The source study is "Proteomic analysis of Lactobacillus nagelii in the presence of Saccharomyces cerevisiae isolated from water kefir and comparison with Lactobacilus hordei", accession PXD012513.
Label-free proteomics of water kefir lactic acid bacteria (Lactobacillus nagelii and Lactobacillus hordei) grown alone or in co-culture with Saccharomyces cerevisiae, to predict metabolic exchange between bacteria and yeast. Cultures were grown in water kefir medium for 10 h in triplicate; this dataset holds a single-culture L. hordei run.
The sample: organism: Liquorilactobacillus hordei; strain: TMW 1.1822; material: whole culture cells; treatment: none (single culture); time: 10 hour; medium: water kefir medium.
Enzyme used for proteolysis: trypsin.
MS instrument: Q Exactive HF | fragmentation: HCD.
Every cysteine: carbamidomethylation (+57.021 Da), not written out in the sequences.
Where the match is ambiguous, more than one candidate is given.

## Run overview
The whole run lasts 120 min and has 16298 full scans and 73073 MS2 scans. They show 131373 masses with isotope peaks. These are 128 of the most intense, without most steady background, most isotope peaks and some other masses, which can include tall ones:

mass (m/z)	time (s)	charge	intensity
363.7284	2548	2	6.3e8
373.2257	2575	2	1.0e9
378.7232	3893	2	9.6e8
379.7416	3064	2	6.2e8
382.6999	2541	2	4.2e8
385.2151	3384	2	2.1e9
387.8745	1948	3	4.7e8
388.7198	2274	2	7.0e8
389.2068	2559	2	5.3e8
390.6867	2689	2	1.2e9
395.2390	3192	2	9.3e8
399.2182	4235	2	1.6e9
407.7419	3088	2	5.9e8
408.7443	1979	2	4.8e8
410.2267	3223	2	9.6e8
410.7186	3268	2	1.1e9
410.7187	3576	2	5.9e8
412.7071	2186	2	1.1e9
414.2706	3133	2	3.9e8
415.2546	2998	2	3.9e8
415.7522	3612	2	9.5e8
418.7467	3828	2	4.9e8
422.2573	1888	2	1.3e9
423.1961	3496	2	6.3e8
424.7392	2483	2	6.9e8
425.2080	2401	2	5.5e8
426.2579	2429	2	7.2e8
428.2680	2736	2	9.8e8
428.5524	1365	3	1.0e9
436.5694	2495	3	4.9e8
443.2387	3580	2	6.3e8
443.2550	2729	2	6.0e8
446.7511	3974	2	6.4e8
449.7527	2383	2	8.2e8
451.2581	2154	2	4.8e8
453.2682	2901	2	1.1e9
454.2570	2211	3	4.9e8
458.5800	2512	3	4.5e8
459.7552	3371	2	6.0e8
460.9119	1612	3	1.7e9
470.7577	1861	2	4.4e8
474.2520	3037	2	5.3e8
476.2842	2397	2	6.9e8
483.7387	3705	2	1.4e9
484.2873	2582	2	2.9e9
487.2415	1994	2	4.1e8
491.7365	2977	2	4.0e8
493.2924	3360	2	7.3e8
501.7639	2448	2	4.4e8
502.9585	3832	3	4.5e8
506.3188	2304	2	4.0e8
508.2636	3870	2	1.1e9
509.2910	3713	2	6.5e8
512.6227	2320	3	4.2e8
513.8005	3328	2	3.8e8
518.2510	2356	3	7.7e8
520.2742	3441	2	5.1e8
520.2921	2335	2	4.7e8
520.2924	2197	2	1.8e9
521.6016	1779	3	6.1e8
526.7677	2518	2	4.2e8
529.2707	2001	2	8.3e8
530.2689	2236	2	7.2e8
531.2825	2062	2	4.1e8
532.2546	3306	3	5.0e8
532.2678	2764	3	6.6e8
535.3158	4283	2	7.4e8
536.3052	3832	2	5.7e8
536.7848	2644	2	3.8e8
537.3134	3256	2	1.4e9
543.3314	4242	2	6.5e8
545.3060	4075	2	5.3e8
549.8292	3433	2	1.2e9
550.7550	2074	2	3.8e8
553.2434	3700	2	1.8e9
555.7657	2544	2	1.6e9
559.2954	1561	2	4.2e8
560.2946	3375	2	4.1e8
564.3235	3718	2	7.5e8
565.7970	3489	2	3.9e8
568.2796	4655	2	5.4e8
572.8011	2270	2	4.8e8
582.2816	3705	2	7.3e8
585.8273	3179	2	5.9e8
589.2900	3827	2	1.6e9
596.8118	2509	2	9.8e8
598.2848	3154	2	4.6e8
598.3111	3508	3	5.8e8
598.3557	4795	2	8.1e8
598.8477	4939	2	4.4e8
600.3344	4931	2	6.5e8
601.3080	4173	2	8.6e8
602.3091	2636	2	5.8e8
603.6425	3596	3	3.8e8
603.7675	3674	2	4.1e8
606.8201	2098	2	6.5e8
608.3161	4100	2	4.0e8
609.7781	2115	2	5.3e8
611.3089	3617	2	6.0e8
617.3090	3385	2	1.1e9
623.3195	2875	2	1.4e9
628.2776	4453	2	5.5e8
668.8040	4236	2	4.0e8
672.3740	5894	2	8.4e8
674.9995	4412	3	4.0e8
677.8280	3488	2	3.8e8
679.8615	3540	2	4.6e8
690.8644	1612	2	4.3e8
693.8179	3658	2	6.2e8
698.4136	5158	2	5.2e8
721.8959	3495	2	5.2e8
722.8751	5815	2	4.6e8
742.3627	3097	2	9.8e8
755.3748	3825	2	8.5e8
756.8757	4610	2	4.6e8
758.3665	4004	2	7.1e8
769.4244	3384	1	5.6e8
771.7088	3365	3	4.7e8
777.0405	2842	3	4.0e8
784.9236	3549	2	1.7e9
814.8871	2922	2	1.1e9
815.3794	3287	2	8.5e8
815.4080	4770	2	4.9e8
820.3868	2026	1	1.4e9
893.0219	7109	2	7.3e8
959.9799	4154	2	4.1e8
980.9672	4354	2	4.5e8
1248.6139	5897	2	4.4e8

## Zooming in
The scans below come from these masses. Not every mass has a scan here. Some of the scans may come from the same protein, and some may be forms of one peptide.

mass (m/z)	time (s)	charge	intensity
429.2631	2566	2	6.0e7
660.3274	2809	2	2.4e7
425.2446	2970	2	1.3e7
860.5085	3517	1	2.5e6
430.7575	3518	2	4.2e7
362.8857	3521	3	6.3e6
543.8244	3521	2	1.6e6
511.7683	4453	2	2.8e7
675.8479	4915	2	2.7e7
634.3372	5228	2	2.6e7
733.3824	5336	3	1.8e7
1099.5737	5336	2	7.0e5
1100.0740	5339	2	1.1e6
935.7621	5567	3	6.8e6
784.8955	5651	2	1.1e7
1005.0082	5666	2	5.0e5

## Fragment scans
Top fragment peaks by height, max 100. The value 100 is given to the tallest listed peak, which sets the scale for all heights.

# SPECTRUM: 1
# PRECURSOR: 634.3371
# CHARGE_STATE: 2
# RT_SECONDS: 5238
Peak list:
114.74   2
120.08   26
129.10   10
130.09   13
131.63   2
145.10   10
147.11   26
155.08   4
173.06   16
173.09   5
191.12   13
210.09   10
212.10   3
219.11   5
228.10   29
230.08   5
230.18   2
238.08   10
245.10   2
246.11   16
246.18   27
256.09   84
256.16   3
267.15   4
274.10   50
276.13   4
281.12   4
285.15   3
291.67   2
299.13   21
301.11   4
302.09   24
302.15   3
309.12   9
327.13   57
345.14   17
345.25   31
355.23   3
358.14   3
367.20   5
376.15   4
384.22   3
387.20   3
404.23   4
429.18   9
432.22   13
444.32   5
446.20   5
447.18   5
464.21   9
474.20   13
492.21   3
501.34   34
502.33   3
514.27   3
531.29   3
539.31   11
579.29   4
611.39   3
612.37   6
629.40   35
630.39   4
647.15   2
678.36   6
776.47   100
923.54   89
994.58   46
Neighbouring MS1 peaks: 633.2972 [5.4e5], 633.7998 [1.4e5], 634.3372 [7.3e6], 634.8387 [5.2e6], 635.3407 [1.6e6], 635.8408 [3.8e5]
Assignment: DGTAFFQGVVVK
Conf.: very strong
Could also be: none in contention
Source protein: Asparagine--tRNA ligase (asnS, A0A3Q8CXE5, Liquorilactobacillus hordei)
Marked peaks: 147.11 y1, 246.18 y2, 345.25 y3, 444.32 y4, 501.34 y5, 629.40 y6, 776.47 y7, 923.54 y8, 994.58 y9, 173.06 b2, 274.10 b3, 345.14 b4, 492.21 b5, 129.10 y1-H2O, 130.09 y1-NH3, 612.37 y6-NH3, 539.31 y10-H2O++, 256.09 b3-H2O, 327.13 b4-H2O, 474.20 b5-H2O, 246.11 a3, 464.21 a5, 145.10 internal TA-CO, 155.08 internal TA-H2O, 173.09 internal TA, 191.12 internal AF-CO, 219.11 internal AF, 256.16 internal GVV, 276.13 internal FQ, 285.15 internal QGV, 355.23 internal GVVV, 384.22 internal QGVV, 432.22 internal FQGV, 120.08 imm F

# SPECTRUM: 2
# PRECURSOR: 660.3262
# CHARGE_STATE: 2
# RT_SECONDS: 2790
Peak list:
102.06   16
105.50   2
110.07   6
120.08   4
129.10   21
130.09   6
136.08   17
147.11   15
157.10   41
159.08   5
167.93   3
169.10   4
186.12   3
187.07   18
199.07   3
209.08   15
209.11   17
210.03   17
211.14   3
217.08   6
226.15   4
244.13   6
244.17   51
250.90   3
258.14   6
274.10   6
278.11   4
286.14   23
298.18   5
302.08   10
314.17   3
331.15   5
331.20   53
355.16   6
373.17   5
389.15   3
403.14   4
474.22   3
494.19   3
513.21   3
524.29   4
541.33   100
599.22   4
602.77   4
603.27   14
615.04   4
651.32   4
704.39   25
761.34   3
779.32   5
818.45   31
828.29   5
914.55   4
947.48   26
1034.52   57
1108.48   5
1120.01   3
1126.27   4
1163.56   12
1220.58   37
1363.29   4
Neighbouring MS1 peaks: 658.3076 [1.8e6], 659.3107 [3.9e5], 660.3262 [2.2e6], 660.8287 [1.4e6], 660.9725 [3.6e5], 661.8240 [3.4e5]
Assignment: VGESENYPISPK
Conf.: very strong
Could also be: none in contention
Source protein: Asparagine--tRNA ligase (asnS, A0A3Q8CXE5, Liquorilactobacillus hordei)
Marked peaks: 147.11 y1, 244.17 y2, 331.20 y3, 541.33 y5, 704.39 y6, 818.45 y7, 947.48 y8, 1034.52 y9, 1163.56 y10, 1220.58 y11, 157.10 b2, 286.14 b3, 373.17 b4, 779.32 b7, 130.09 y1-NH3, 226.15 y2-H2O, 314.17 y3-NH3, 355.16 b4-H2O, 129.10 a2, 258.14 a3, 651.32 parent-H2O++, 159.08 internal GE-CO, 187.07 internal GE, 199.07 internal ES-H2O, 211.14 internal PI, 217.08 internal ES, 274.10 internal GES, 278.11 internal NY, 298.18 internal PIS, 403.14 internal GESE, 494.19 internal SENY, 102.06 imm E, 136.08 imm Y

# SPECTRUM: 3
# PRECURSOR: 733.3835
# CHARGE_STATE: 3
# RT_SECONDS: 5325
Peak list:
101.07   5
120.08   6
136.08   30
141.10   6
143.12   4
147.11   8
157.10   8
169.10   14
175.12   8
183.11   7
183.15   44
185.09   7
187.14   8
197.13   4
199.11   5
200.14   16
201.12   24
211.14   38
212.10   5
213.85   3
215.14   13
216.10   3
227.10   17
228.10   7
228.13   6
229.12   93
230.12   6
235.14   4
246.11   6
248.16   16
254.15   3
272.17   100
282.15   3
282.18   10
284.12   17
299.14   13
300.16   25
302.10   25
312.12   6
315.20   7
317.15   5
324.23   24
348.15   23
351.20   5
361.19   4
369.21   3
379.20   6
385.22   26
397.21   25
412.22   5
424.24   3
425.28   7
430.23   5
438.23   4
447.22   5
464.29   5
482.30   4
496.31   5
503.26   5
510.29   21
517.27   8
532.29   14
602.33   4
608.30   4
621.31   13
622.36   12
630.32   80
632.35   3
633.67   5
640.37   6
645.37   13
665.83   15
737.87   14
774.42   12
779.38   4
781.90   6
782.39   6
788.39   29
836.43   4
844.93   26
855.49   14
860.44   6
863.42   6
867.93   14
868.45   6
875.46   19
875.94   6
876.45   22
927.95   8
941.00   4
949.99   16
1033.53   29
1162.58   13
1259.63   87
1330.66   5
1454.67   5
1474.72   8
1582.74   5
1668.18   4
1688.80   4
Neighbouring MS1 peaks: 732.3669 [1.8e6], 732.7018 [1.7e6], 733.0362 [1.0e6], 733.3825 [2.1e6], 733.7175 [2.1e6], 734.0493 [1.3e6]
Assignment: IDAPILTGSAPEGTTELFHTK
Conf.: very strong
Could also be: none in contention
Source protein: Asparagine--tRNA ligase (asnS, A0A3Q8CXE5, Liquorilactobacillus hordei)
Marked peaks: 147.11 y1, 248.16 y2, 385.22 y3, 532.29 y4, 645.37 y5, 774.42 y6, 875.46 y7, 438.23 y7++, 1033.53 y9, 517.27 y9++, 1162.58 y10, 1259.63 y11, 630.32 y11++, 1330.66 y12, 665.83 y12++, 1474.72 y14, 737.87 y14++, 788.39 y15++, 844.93 y16++, 949.99 y18++, 633.67 y18+++, 229.12 b2, 300.16 b3, 397.21 b4, 510.29 b5, 621.31 y11-H2O++, 779.38 y15-H2O++, 941.00 y18-H2O++, 282.15 b3-H2O, 379.20 b4-H2O, 201.12 a2, 369.21 a4, 482.30 a5, 141.10 internal AP-CO, 169.10 internal AP, 183.15 internal PI-CO, 187.14 internal LT-CO, 197.13 internal LT-H2O, 199.11 internal PE-CO, 211.14 internal PI, 215.14 internal LT, 216.10 internal GSA, 227.10 internal PE, 228.10 internal TGS-H2O, 246.11 internal TGS, 284.12 internal DAP, 317.15 internal TGSA, 324.23 internal PIL, 425.28 internal PILT, 120.08 imm F

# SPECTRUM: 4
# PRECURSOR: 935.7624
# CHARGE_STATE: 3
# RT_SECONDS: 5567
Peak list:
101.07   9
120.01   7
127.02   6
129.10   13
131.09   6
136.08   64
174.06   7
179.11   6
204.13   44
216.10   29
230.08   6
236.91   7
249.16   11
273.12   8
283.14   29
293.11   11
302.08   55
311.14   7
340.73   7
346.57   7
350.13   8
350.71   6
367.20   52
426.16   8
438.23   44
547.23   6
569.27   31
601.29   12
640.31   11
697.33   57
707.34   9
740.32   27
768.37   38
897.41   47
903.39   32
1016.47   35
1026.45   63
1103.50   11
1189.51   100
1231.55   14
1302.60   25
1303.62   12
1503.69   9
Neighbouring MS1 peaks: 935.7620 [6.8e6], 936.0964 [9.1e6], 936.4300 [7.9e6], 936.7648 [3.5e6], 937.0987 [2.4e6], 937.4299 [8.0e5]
Assignment: YFDKDAYLSQSGQLYEEAGAMAYGK
Conf.: very strong
Could also be: none in contention
Source protein: Asparagine--tRNA ligase (asnS, A0A3Q8CXE5, Liquorilactobacillus hordei)
Marked peaks: 204.13 y2, 367.20 y3, 438.23 y4, 569.27 y5, 640.31 y6, 697.33 y7, 768.37 y8, 897.41 y9, 1026.45 y10, 1189.51 y11, 1302.60 y12, 311.14 b2, 426.16 b3, 740.32 b6, 903.39 b7, 1016.47 b8, 1103.50 b9, 1231.55 b10, 129.10 y1-H2O, 283.14 a2, 216.10 internal SQ, 273.12 internal QSG, 293.11 internal YE, 350.13 internal DAY, 101.07 imm Q, 136.08 imm Y

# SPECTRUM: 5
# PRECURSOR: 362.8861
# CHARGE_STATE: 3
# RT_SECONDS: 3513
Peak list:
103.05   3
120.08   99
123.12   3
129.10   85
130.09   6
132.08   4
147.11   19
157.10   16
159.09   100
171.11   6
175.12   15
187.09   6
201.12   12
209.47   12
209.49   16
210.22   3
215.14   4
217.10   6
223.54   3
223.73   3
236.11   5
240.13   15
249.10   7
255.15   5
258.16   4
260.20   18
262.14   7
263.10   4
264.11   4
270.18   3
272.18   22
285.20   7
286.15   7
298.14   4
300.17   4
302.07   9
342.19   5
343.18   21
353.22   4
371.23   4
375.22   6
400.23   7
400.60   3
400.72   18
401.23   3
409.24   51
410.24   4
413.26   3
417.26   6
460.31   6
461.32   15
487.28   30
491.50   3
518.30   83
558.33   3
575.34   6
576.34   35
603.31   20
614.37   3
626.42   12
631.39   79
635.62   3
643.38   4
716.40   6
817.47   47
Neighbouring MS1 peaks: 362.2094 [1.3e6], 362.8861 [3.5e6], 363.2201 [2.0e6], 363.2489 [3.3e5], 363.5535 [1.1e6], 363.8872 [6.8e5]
Assignment: IGVWLTNKR
Conf.: very strong
Could also be: none in contention
Source protein: Asparagine--tRNA ligase (asnS, A0A3Q8CXE5, Liquorilactobacillus hordei)
Marked peaks: 175.12 y1, 417.26 y3, 518.30 y4, 631.39 y5, 817.47 y6, 409.24 y6++, 487.28 y8++, 171.11 b2, 270.18 b3, 285.20 y2-H2O, 400.23 y3-NH3, 614.37 y5-NH3, 400.72 y6-NH3++, 129.10 internal GV-CO, 157.10 internal GV, 258.16 internal VW-CO, 272.18 internal WL-CO, 286.15 internal VW, 300.17 internal WL, 343.18 internal GVW, 159.09 imm W
Probable co-eluting peptide: IEKLPMIDK (3+, m/z 362.88): 147.11 y1, 262.14 y2, 371.23 b3, 375.22 y3, 603.31 y5, 716.40 y6

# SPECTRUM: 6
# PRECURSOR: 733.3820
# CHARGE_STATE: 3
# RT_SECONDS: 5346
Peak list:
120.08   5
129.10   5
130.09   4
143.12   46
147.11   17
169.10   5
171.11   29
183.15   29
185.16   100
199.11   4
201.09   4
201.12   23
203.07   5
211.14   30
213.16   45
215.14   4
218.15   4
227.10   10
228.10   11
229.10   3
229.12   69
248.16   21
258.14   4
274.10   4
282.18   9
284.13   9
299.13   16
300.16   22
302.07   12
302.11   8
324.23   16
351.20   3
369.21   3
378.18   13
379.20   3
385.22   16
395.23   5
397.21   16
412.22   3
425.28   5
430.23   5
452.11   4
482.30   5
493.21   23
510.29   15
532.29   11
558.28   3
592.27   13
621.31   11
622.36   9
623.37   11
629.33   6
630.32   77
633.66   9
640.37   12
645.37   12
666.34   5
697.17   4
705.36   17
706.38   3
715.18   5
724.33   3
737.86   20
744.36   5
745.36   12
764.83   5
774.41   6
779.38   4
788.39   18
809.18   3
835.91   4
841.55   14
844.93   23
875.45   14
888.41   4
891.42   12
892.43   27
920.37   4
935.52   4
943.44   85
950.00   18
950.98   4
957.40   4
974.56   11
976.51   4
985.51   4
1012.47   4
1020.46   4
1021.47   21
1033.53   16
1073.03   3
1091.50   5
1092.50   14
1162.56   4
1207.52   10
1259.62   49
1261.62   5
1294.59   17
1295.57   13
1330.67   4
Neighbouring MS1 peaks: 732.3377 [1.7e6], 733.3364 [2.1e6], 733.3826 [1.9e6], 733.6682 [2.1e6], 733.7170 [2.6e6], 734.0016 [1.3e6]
The same precursor as scan 3 and at about the same time. The peaks in common include scan 3's y11, y11++, y12, y14++, y15++, y16++, y18++ and y18+++.
Assignment: IDAPILTGSAPEGTTELFHTK
Conf.: very strong
Could also be: none in contention
Source protein: Asparagine--tRNA ligase (asnS, A0A3Q8CXE5, Liquorilactobacillus hordei)
Marked peaks: 147.11 y1, 248.16 y2, 385.22 y3, 532.29 y4, 645.37 y5, 774.41 y6, 875.45 y7, 976.51 y8, 1033.53 y9, 1162.56 y10, 1259.62 y11, 630.32 y11++, 1330.67 y12, 737.86 y14++, 788.39 y15++, 844.93 y16++, 950.00 y18++, 633.66 y18+++, 985.51 y19++, 229.12 b2, 300.16 b3, 397.21 b4, 510.29 b5, 623.37 b6, 129.10 y1-H2O, 130.09 y1-NH3, 621.31 y11-H2O++, 779.38 y15-H2O++, 835.91 y16-H2O++, 379.20 b4-H2O, 201.12 a2, 369.21 a4, 482.30 a5, 282.18 internal API, 284.13 internal DAP, 324.23 internal PIL, 425.28 internal PILT, 120.08 imm F
Probable co-eluting peptide: GLSDAEFDAYFTK (2+, m/z 732.34): 171.11 b2, 258.14 b3, 395.23 y3, 629.33 y5, 744.36 y6, 891.42 y7, 1020.46 y8, 1091.50 y9

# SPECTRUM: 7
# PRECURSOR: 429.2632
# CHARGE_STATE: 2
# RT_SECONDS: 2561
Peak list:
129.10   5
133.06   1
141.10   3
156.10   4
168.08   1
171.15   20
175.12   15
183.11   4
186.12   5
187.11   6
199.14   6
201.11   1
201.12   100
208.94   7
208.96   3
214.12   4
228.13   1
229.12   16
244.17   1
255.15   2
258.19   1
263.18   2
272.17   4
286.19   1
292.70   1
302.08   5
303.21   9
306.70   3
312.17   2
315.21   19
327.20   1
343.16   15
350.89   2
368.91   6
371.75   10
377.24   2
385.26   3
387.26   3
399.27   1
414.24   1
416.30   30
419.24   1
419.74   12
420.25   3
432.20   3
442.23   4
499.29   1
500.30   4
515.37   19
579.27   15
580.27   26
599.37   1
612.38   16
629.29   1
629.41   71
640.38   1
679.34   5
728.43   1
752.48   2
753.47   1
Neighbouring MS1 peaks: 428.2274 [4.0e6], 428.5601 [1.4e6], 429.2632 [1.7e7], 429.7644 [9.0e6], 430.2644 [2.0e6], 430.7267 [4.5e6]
Assignment: DINVLKR
Conf.: very strong
Could also be: none in contention
Source protein: Asparagine--tRNA ligase (asnS, A0A3Q8CXE5, Liquorilactobacillus hordei)
Marked peaks: 175.12 y1, 303.21 y2, 416.30 y3, 515.37 y4, 258.19 y4++, 629.41 y5, 315.21 y5++, 371.75 y6++, 229.12 b2, 343.16 b3, 442.23 b4, 286.19 y2-NH3, 399.27 y3-NH3, 612.38 y5-NH3, 306.70 y5-NH3++, 201.12 a2, 414.24 a4, 186.12 internal NV-CO, 214.12 internal NV, 228.13 internal IN, 327.20 internal INV

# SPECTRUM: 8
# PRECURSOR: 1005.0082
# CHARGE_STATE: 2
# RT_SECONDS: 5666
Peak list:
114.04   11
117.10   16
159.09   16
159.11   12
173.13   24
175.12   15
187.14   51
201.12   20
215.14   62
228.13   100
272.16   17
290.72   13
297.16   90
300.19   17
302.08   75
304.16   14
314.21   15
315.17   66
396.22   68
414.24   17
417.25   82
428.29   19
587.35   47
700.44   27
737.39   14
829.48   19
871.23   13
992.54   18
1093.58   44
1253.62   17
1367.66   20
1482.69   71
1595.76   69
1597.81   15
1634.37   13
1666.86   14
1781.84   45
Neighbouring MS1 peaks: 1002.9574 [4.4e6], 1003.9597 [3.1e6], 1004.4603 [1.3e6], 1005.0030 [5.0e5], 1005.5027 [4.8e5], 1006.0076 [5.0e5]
Assignment: VQSVIDNCTYELGILER
Conf.: very strong
Could also be: none in contention
Source protein: Asparagine--tRNA ligase (asnS, A0A3Q8CXE5, Liquorilactobacillus hordei)
Marked peaks: 175.12 y1, 304.16 y2, 417.25 y3, 587.35 y5, 700.44 y6, 829.48 y7, 992.54 y8, 1093.58 y9, 1253.62 y10, 1367.66 y11, 1482.69 y12, 1595.76 y13, 228.13 b2, 315.17 b3, 414.24 b4, 297.16 b3-H2O, 396.22 b4-H2O, 300.19 internal SVI

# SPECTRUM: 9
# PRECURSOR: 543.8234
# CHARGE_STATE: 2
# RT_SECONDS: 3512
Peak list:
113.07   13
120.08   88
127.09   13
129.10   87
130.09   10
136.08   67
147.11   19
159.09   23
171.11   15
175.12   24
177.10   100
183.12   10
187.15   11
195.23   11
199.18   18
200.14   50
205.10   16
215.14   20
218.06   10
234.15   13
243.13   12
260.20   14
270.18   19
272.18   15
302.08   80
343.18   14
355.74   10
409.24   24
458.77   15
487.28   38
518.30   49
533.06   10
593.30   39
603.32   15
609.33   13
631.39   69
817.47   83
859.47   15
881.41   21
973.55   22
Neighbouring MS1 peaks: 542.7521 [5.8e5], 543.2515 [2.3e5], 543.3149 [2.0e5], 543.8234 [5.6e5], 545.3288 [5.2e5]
The same neutral mass as scan 5, in a different charge state and at about the same time. The peaks in common include scan 5's b2, b3, y1, y4, y5, y6, y6++ and y8++.
Assignment: IGVWLTNKR
Conf.: very strong
Could also be: none in contention
Source protein: Asparagine--tRNA ligase (asnS, A0A3Q8CXE5, Liquorilactobacillus hordei)
Marked peaks: 175.12 y1, 518.30 y4, 631.39 y5, 817.47 y6, 409.24 y6++, 458.77 y7++, 973.55 y8, 487.28 y8++, 171.11 b2, 270.18 b3, 343.18 internal GVW, 159.09 imm W

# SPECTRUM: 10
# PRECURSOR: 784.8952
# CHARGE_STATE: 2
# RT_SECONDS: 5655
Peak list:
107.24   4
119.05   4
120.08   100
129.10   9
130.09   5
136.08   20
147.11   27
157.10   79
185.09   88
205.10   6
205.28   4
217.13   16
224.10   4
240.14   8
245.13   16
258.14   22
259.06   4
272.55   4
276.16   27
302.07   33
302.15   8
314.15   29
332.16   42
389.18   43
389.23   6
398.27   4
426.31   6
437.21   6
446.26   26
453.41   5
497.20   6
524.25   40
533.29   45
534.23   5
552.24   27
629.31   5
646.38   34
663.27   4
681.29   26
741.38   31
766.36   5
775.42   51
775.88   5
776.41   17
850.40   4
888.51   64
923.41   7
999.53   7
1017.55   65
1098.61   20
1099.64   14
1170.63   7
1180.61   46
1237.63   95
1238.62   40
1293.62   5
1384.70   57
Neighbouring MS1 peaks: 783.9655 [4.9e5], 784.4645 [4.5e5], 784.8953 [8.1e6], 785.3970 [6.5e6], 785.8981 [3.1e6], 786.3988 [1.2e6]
Assignment: SPFGYEIELSGIEK
Conf.: very strong
Could also be: none in contention
Source protein: Asparagine--tRNA ligase (asnS, A0A3Q8CXE5, Liquorilactobacillus hordei)
Marked peaks: 147.11 y1, 276.16 y2, 389.23 y3, 446.26 y4, 533.29 y5, 646.38 y6, 775.42 y7, 888.51 y8, 1017.55 y9, 1180.61 y10, 1237.63 y11, 1384.70 y12, 741.38 y13++, 185.09 b2, 332.16 b3, 389.18 b4, 552.24 b5, 681.29 b6, 923.41 b8, 1293.62 b12, 129.10 y1-H2O, 130.09 y1-NH3, 258.14 y2-H2O, 999.53 y9-H2O, 314.15 b3-H2O, 534.23 b5-H2O, 663.27 b6-H2O, 157.10 a2, 524.25 a5, 775.88 parent-H2O++, 205.10 internal FG, 217.13 internal PF-CO, 245.13 internal PF, 302.15 internal PFG, 497.20 internal FGYE, 120.08 imm F, 136.08 imm Y

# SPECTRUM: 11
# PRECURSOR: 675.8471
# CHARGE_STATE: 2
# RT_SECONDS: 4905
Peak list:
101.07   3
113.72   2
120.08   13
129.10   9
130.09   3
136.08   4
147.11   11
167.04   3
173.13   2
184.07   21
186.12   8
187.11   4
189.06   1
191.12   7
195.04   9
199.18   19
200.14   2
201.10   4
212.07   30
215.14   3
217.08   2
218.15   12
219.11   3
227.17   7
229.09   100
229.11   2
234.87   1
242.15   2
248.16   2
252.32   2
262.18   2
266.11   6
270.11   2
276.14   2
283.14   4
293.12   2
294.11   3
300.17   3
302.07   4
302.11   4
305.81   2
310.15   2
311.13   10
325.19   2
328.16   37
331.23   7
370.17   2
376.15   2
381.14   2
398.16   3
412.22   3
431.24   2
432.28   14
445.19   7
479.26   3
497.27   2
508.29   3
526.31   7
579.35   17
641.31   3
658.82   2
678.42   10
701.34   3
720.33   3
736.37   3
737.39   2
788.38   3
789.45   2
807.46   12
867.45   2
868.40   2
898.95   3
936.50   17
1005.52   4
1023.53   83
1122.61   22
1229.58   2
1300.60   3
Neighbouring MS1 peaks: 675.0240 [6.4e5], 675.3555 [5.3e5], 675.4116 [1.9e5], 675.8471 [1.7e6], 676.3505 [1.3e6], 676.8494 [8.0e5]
Assignment: NNVSEEVFTLAK
Conf.: very strong
Could also be: none in contention
Source protein: Asparagine--tRNA ligase (asnS, A0A3Q8CXE5, Liquorilactobacillus hordei)
Marked peaks: 147.11 y1, 218.15 y2, 331.23 y3, 432.28 y4, 579.35 y5, 678.42 y6, 807.46 y7, 936.50 y8, 1023.53 y9, 1122.61 y10, 229.09 b2, 328.16 b3, 129.10 y1-H2O, 130.09 y1-NH3, 200.14 y2-H2O, 789.45 y7-H2O, 1005.52 y9-H2O, 212.07 b2-NH3, 310.15 b3-H2O, 311.13 b3-NH3, 201.10 a2, 300.17 a3, 187.11 internal VS, 215.14 internal TL, 217.08 internal SE, 445.19 internal VSEE, 120.08 imm F

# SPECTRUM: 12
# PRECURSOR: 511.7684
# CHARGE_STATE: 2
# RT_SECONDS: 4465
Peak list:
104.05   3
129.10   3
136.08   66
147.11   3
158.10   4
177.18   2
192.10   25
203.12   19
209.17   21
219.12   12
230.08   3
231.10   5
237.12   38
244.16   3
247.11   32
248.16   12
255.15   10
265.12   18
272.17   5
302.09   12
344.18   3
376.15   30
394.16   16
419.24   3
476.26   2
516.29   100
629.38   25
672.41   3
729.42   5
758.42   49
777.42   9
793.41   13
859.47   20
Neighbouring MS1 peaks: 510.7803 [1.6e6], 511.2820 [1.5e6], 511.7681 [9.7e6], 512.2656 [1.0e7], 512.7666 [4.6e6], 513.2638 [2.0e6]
Assignment: YTELPFPR
Conf.: very strong
Could also be: none in contention
Source protein: Asparagine--tRNA ligase (asnS, A0A3Q8CXE5, Liquorilactobacillus hordei)
Marked peaks: 272.17 y2, 419.24 y3, 516.29 y4, 629.38 y5, 758.42 y6, 859.47 y7, 265.12 b2, 394.16 b3, 255.15 y2-NH3, 247.11 b2-H2O, 376.15 b3-H2O, 237.12 a2, 231.10 internal TE, 344.18 internal TEL, 136.08 imm Y

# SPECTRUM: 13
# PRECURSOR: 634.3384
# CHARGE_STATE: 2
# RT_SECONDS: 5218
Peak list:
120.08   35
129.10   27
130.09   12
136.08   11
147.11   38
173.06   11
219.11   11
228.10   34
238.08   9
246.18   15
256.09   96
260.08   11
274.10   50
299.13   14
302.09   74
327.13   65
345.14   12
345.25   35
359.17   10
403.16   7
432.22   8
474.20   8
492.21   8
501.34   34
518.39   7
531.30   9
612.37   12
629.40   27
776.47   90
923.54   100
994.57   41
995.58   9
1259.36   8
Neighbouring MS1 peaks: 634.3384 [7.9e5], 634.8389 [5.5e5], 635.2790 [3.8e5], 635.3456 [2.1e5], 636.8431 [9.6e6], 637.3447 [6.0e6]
Same precursor as scan 1 and at about the same time. Recurring here: that scan's y1, y2, y3, y5, y6, y7, y8 and y9.
Assignment: DGTAFFQGVVVK
Conf.: very strong
Could also be: none in contention
Source protein: Asparagine--tRNA ligase (asnS, A0A3Q8CXE5, Liquorilactobacillus hordei)
Marked peaks: 147.11 y1, 246.18 y2, 345.25 y3, 501.34 y5, 629.40 y6, 776.47 y7, 923.54 y8, 994.57 y9, 173.06 b2, 274.10 b3, 345.14 b4, 492.21 b5, 129.10 y1-H2O, 130.09 y1-NH3, 612.37 y6-NH3, 256.09 b3-H2O, 327.13 b4-H2O, 474.20 b5-H2O, 219.11 internal AF, 432.22 internal FQGV, 120.08 imm F

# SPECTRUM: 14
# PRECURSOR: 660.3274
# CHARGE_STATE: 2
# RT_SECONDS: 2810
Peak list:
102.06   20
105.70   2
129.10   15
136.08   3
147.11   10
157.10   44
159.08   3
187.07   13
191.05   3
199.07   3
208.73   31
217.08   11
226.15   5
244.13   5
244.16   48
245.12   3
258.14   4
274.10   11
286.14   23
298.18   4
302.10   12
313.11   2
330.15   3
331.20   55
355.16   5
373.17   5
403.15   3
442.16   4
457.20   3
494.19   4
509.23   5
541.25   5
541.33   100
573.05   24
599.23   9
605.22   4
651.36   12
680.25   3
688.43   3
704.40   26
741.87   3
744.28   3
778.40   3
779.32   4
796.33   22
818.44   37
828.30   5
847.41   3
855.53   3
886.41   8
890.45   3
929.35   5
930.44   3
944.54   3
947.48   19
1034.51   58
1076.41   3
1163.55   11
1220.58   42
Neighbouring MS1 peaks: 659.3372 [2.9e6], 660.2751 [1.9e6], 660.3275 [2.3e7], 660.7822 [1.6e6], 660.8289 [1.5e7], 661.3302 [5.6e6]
Same precursor as scan 2 and at about the same time. Shared peaks include that scan's y3, y5, y6, y7, y8, y9, y10 and y11.
Assignment: VGESENYPISPK
Conf.: very strong
Could also be: none in contention
Source protein: Asparagine--tRNA ligase (asnS, A0A3Q8CXE5, Liquorilactobacillus hordei)
Marked peaks: 147.11 y1, 244.16 y2, 331.20 y3, 541.33 y5, 704.40 y6, 818.44 y7, 947.48 y8, 1034.51 y9, 1163.55 y10, 1220.58 y11, 157.10 b2, 286.14 b3, 373.17 b4, 779.32 b7, 226.15 y2-H2O, 355.16 b4-H2O, 599.23 b6-NH3, 129.10 a2, 258.14 a3, 159.08 internal GE-CO, 187.07 internal GE, 199.07 internal ES-H2O, 217.08 internal ES, 274.10 internal GES, 298.18 internal PIS, 403.15 internal GESE, 102.06 imm E, 136.08 imm Y

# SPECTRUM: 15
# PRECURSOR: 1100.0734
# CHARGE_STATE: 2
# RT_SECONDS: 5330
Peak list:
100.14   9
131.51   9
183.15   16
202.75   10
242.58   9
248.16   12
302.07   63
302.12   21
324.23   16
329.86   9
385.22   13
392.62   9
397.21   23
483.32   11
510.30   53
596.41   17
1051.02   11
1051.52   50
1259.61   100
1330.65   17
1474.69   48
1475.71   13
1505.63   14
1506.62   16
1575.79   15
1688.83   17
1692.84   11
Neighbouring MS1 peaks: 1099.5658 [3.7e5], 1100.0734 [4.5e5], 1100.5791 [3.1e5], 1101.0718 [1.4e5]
Assignment: IDAPILTGSAPEGTTELFHTK with an M+1 precursor
Conf.: strong
Could also be: none in contention
Source protein: Asparagine--tRNA ligase (asnS, A0A3Q8CXE5, Liquorilactobacillus hordei)
Marked peaks: 248.16 y2, 385.22 y3, 1259.61 y11, 1330.65 y12, 1474.69 y14, 1575.79 y15, 1688.83 y16, 397.21 b4, 510.30 b5, 324.23 internal PIL

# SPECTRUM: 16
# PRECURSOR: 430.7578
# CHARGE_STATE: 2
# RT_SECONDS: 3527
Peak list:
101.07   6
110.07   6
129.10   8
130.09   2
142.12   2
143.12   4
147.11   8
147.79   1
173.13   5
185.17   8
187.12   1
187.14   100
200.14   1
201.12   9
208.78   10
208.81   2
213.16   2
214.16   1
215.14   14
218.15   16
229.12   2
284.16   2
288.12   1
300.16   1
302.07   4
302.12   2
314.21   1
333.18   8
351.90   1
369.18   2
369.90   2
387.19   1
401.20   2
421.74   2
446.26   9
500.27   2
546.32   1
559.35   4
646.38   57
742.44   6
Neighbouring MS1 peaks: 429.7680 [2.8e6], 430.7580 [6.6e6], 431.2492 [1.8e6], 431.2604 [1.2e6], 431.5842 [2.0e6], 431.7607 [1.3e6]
Assignment: TISIIDAK
Conf.: very strong
Could also be: none in contention
Source protein: Asparagine--tRNA ligase (asnS, A0A3Q8CXE5, Liquorilactobacillus hordei)
Marked peaks: 147.11 y1, 218.15 y2, 333.18 y3, 446.26 y4, 559.35 y5, 646.38 y6, 215.14 b2, 129.10 y1-H2O, 130.09 y1-NH3, 200.14 y2-H2O, 201.12 y2-NH3, 284.16 b3-H2O, 187.14 a2, 229.12 internal ID, 300.16 internal IDA, 314.21 internal ISI

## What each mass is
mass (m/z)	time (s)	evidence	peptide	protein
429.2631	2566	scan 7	DINVLKR	asnS
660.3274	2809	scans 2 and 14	VGESENYPISPK	asnS
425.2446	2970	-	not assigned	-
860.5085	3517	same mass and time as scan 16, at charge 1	TISIIDAK	asnS
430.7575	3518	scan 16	TISIIDAK	asnS
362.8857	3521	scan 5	IGVWLTNKR	asnS
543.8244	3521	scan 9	IGVWLTNKR	asnS
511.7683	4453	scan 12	YTELPFPR	asnS
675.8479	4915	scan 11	NNVSEEVFTLAK	asnS
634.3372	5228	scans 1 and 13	DGTAFFQGVVVK	asnS
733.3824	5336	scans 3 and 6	IDAPILTGSAPEGTTELFHTK	asnS
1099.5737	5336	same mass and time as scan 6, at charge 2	IDAPILTGSAPEGTTELFHTK	asnS
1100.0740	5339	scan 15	IDAPILTGSAPEGTTELFHTK with an M+1 precursor	asnS
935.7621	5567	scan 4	YFDKDAYLSQSGQLYEEAGAMAYGK	asnS
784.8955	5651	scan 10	SPFGYEIELSGIEK	asnS
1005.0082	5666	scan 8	VQSVIDNCTYELGILER	asnS

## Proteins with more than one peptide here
- Scans 1, 2, 3, 4, 5, 6, 7, 8, 9, 10, 11, 12, 13, 14, 15 and 16: 11 peptides of Asparagine--tRNA ligase (asnS, A0A3Q8CXE5, Liquorilactobacillus hordei). These scans cover residues 3-10, 19-27, 39-62, 82-107, 153-198 and 247-278 of its 433 residues.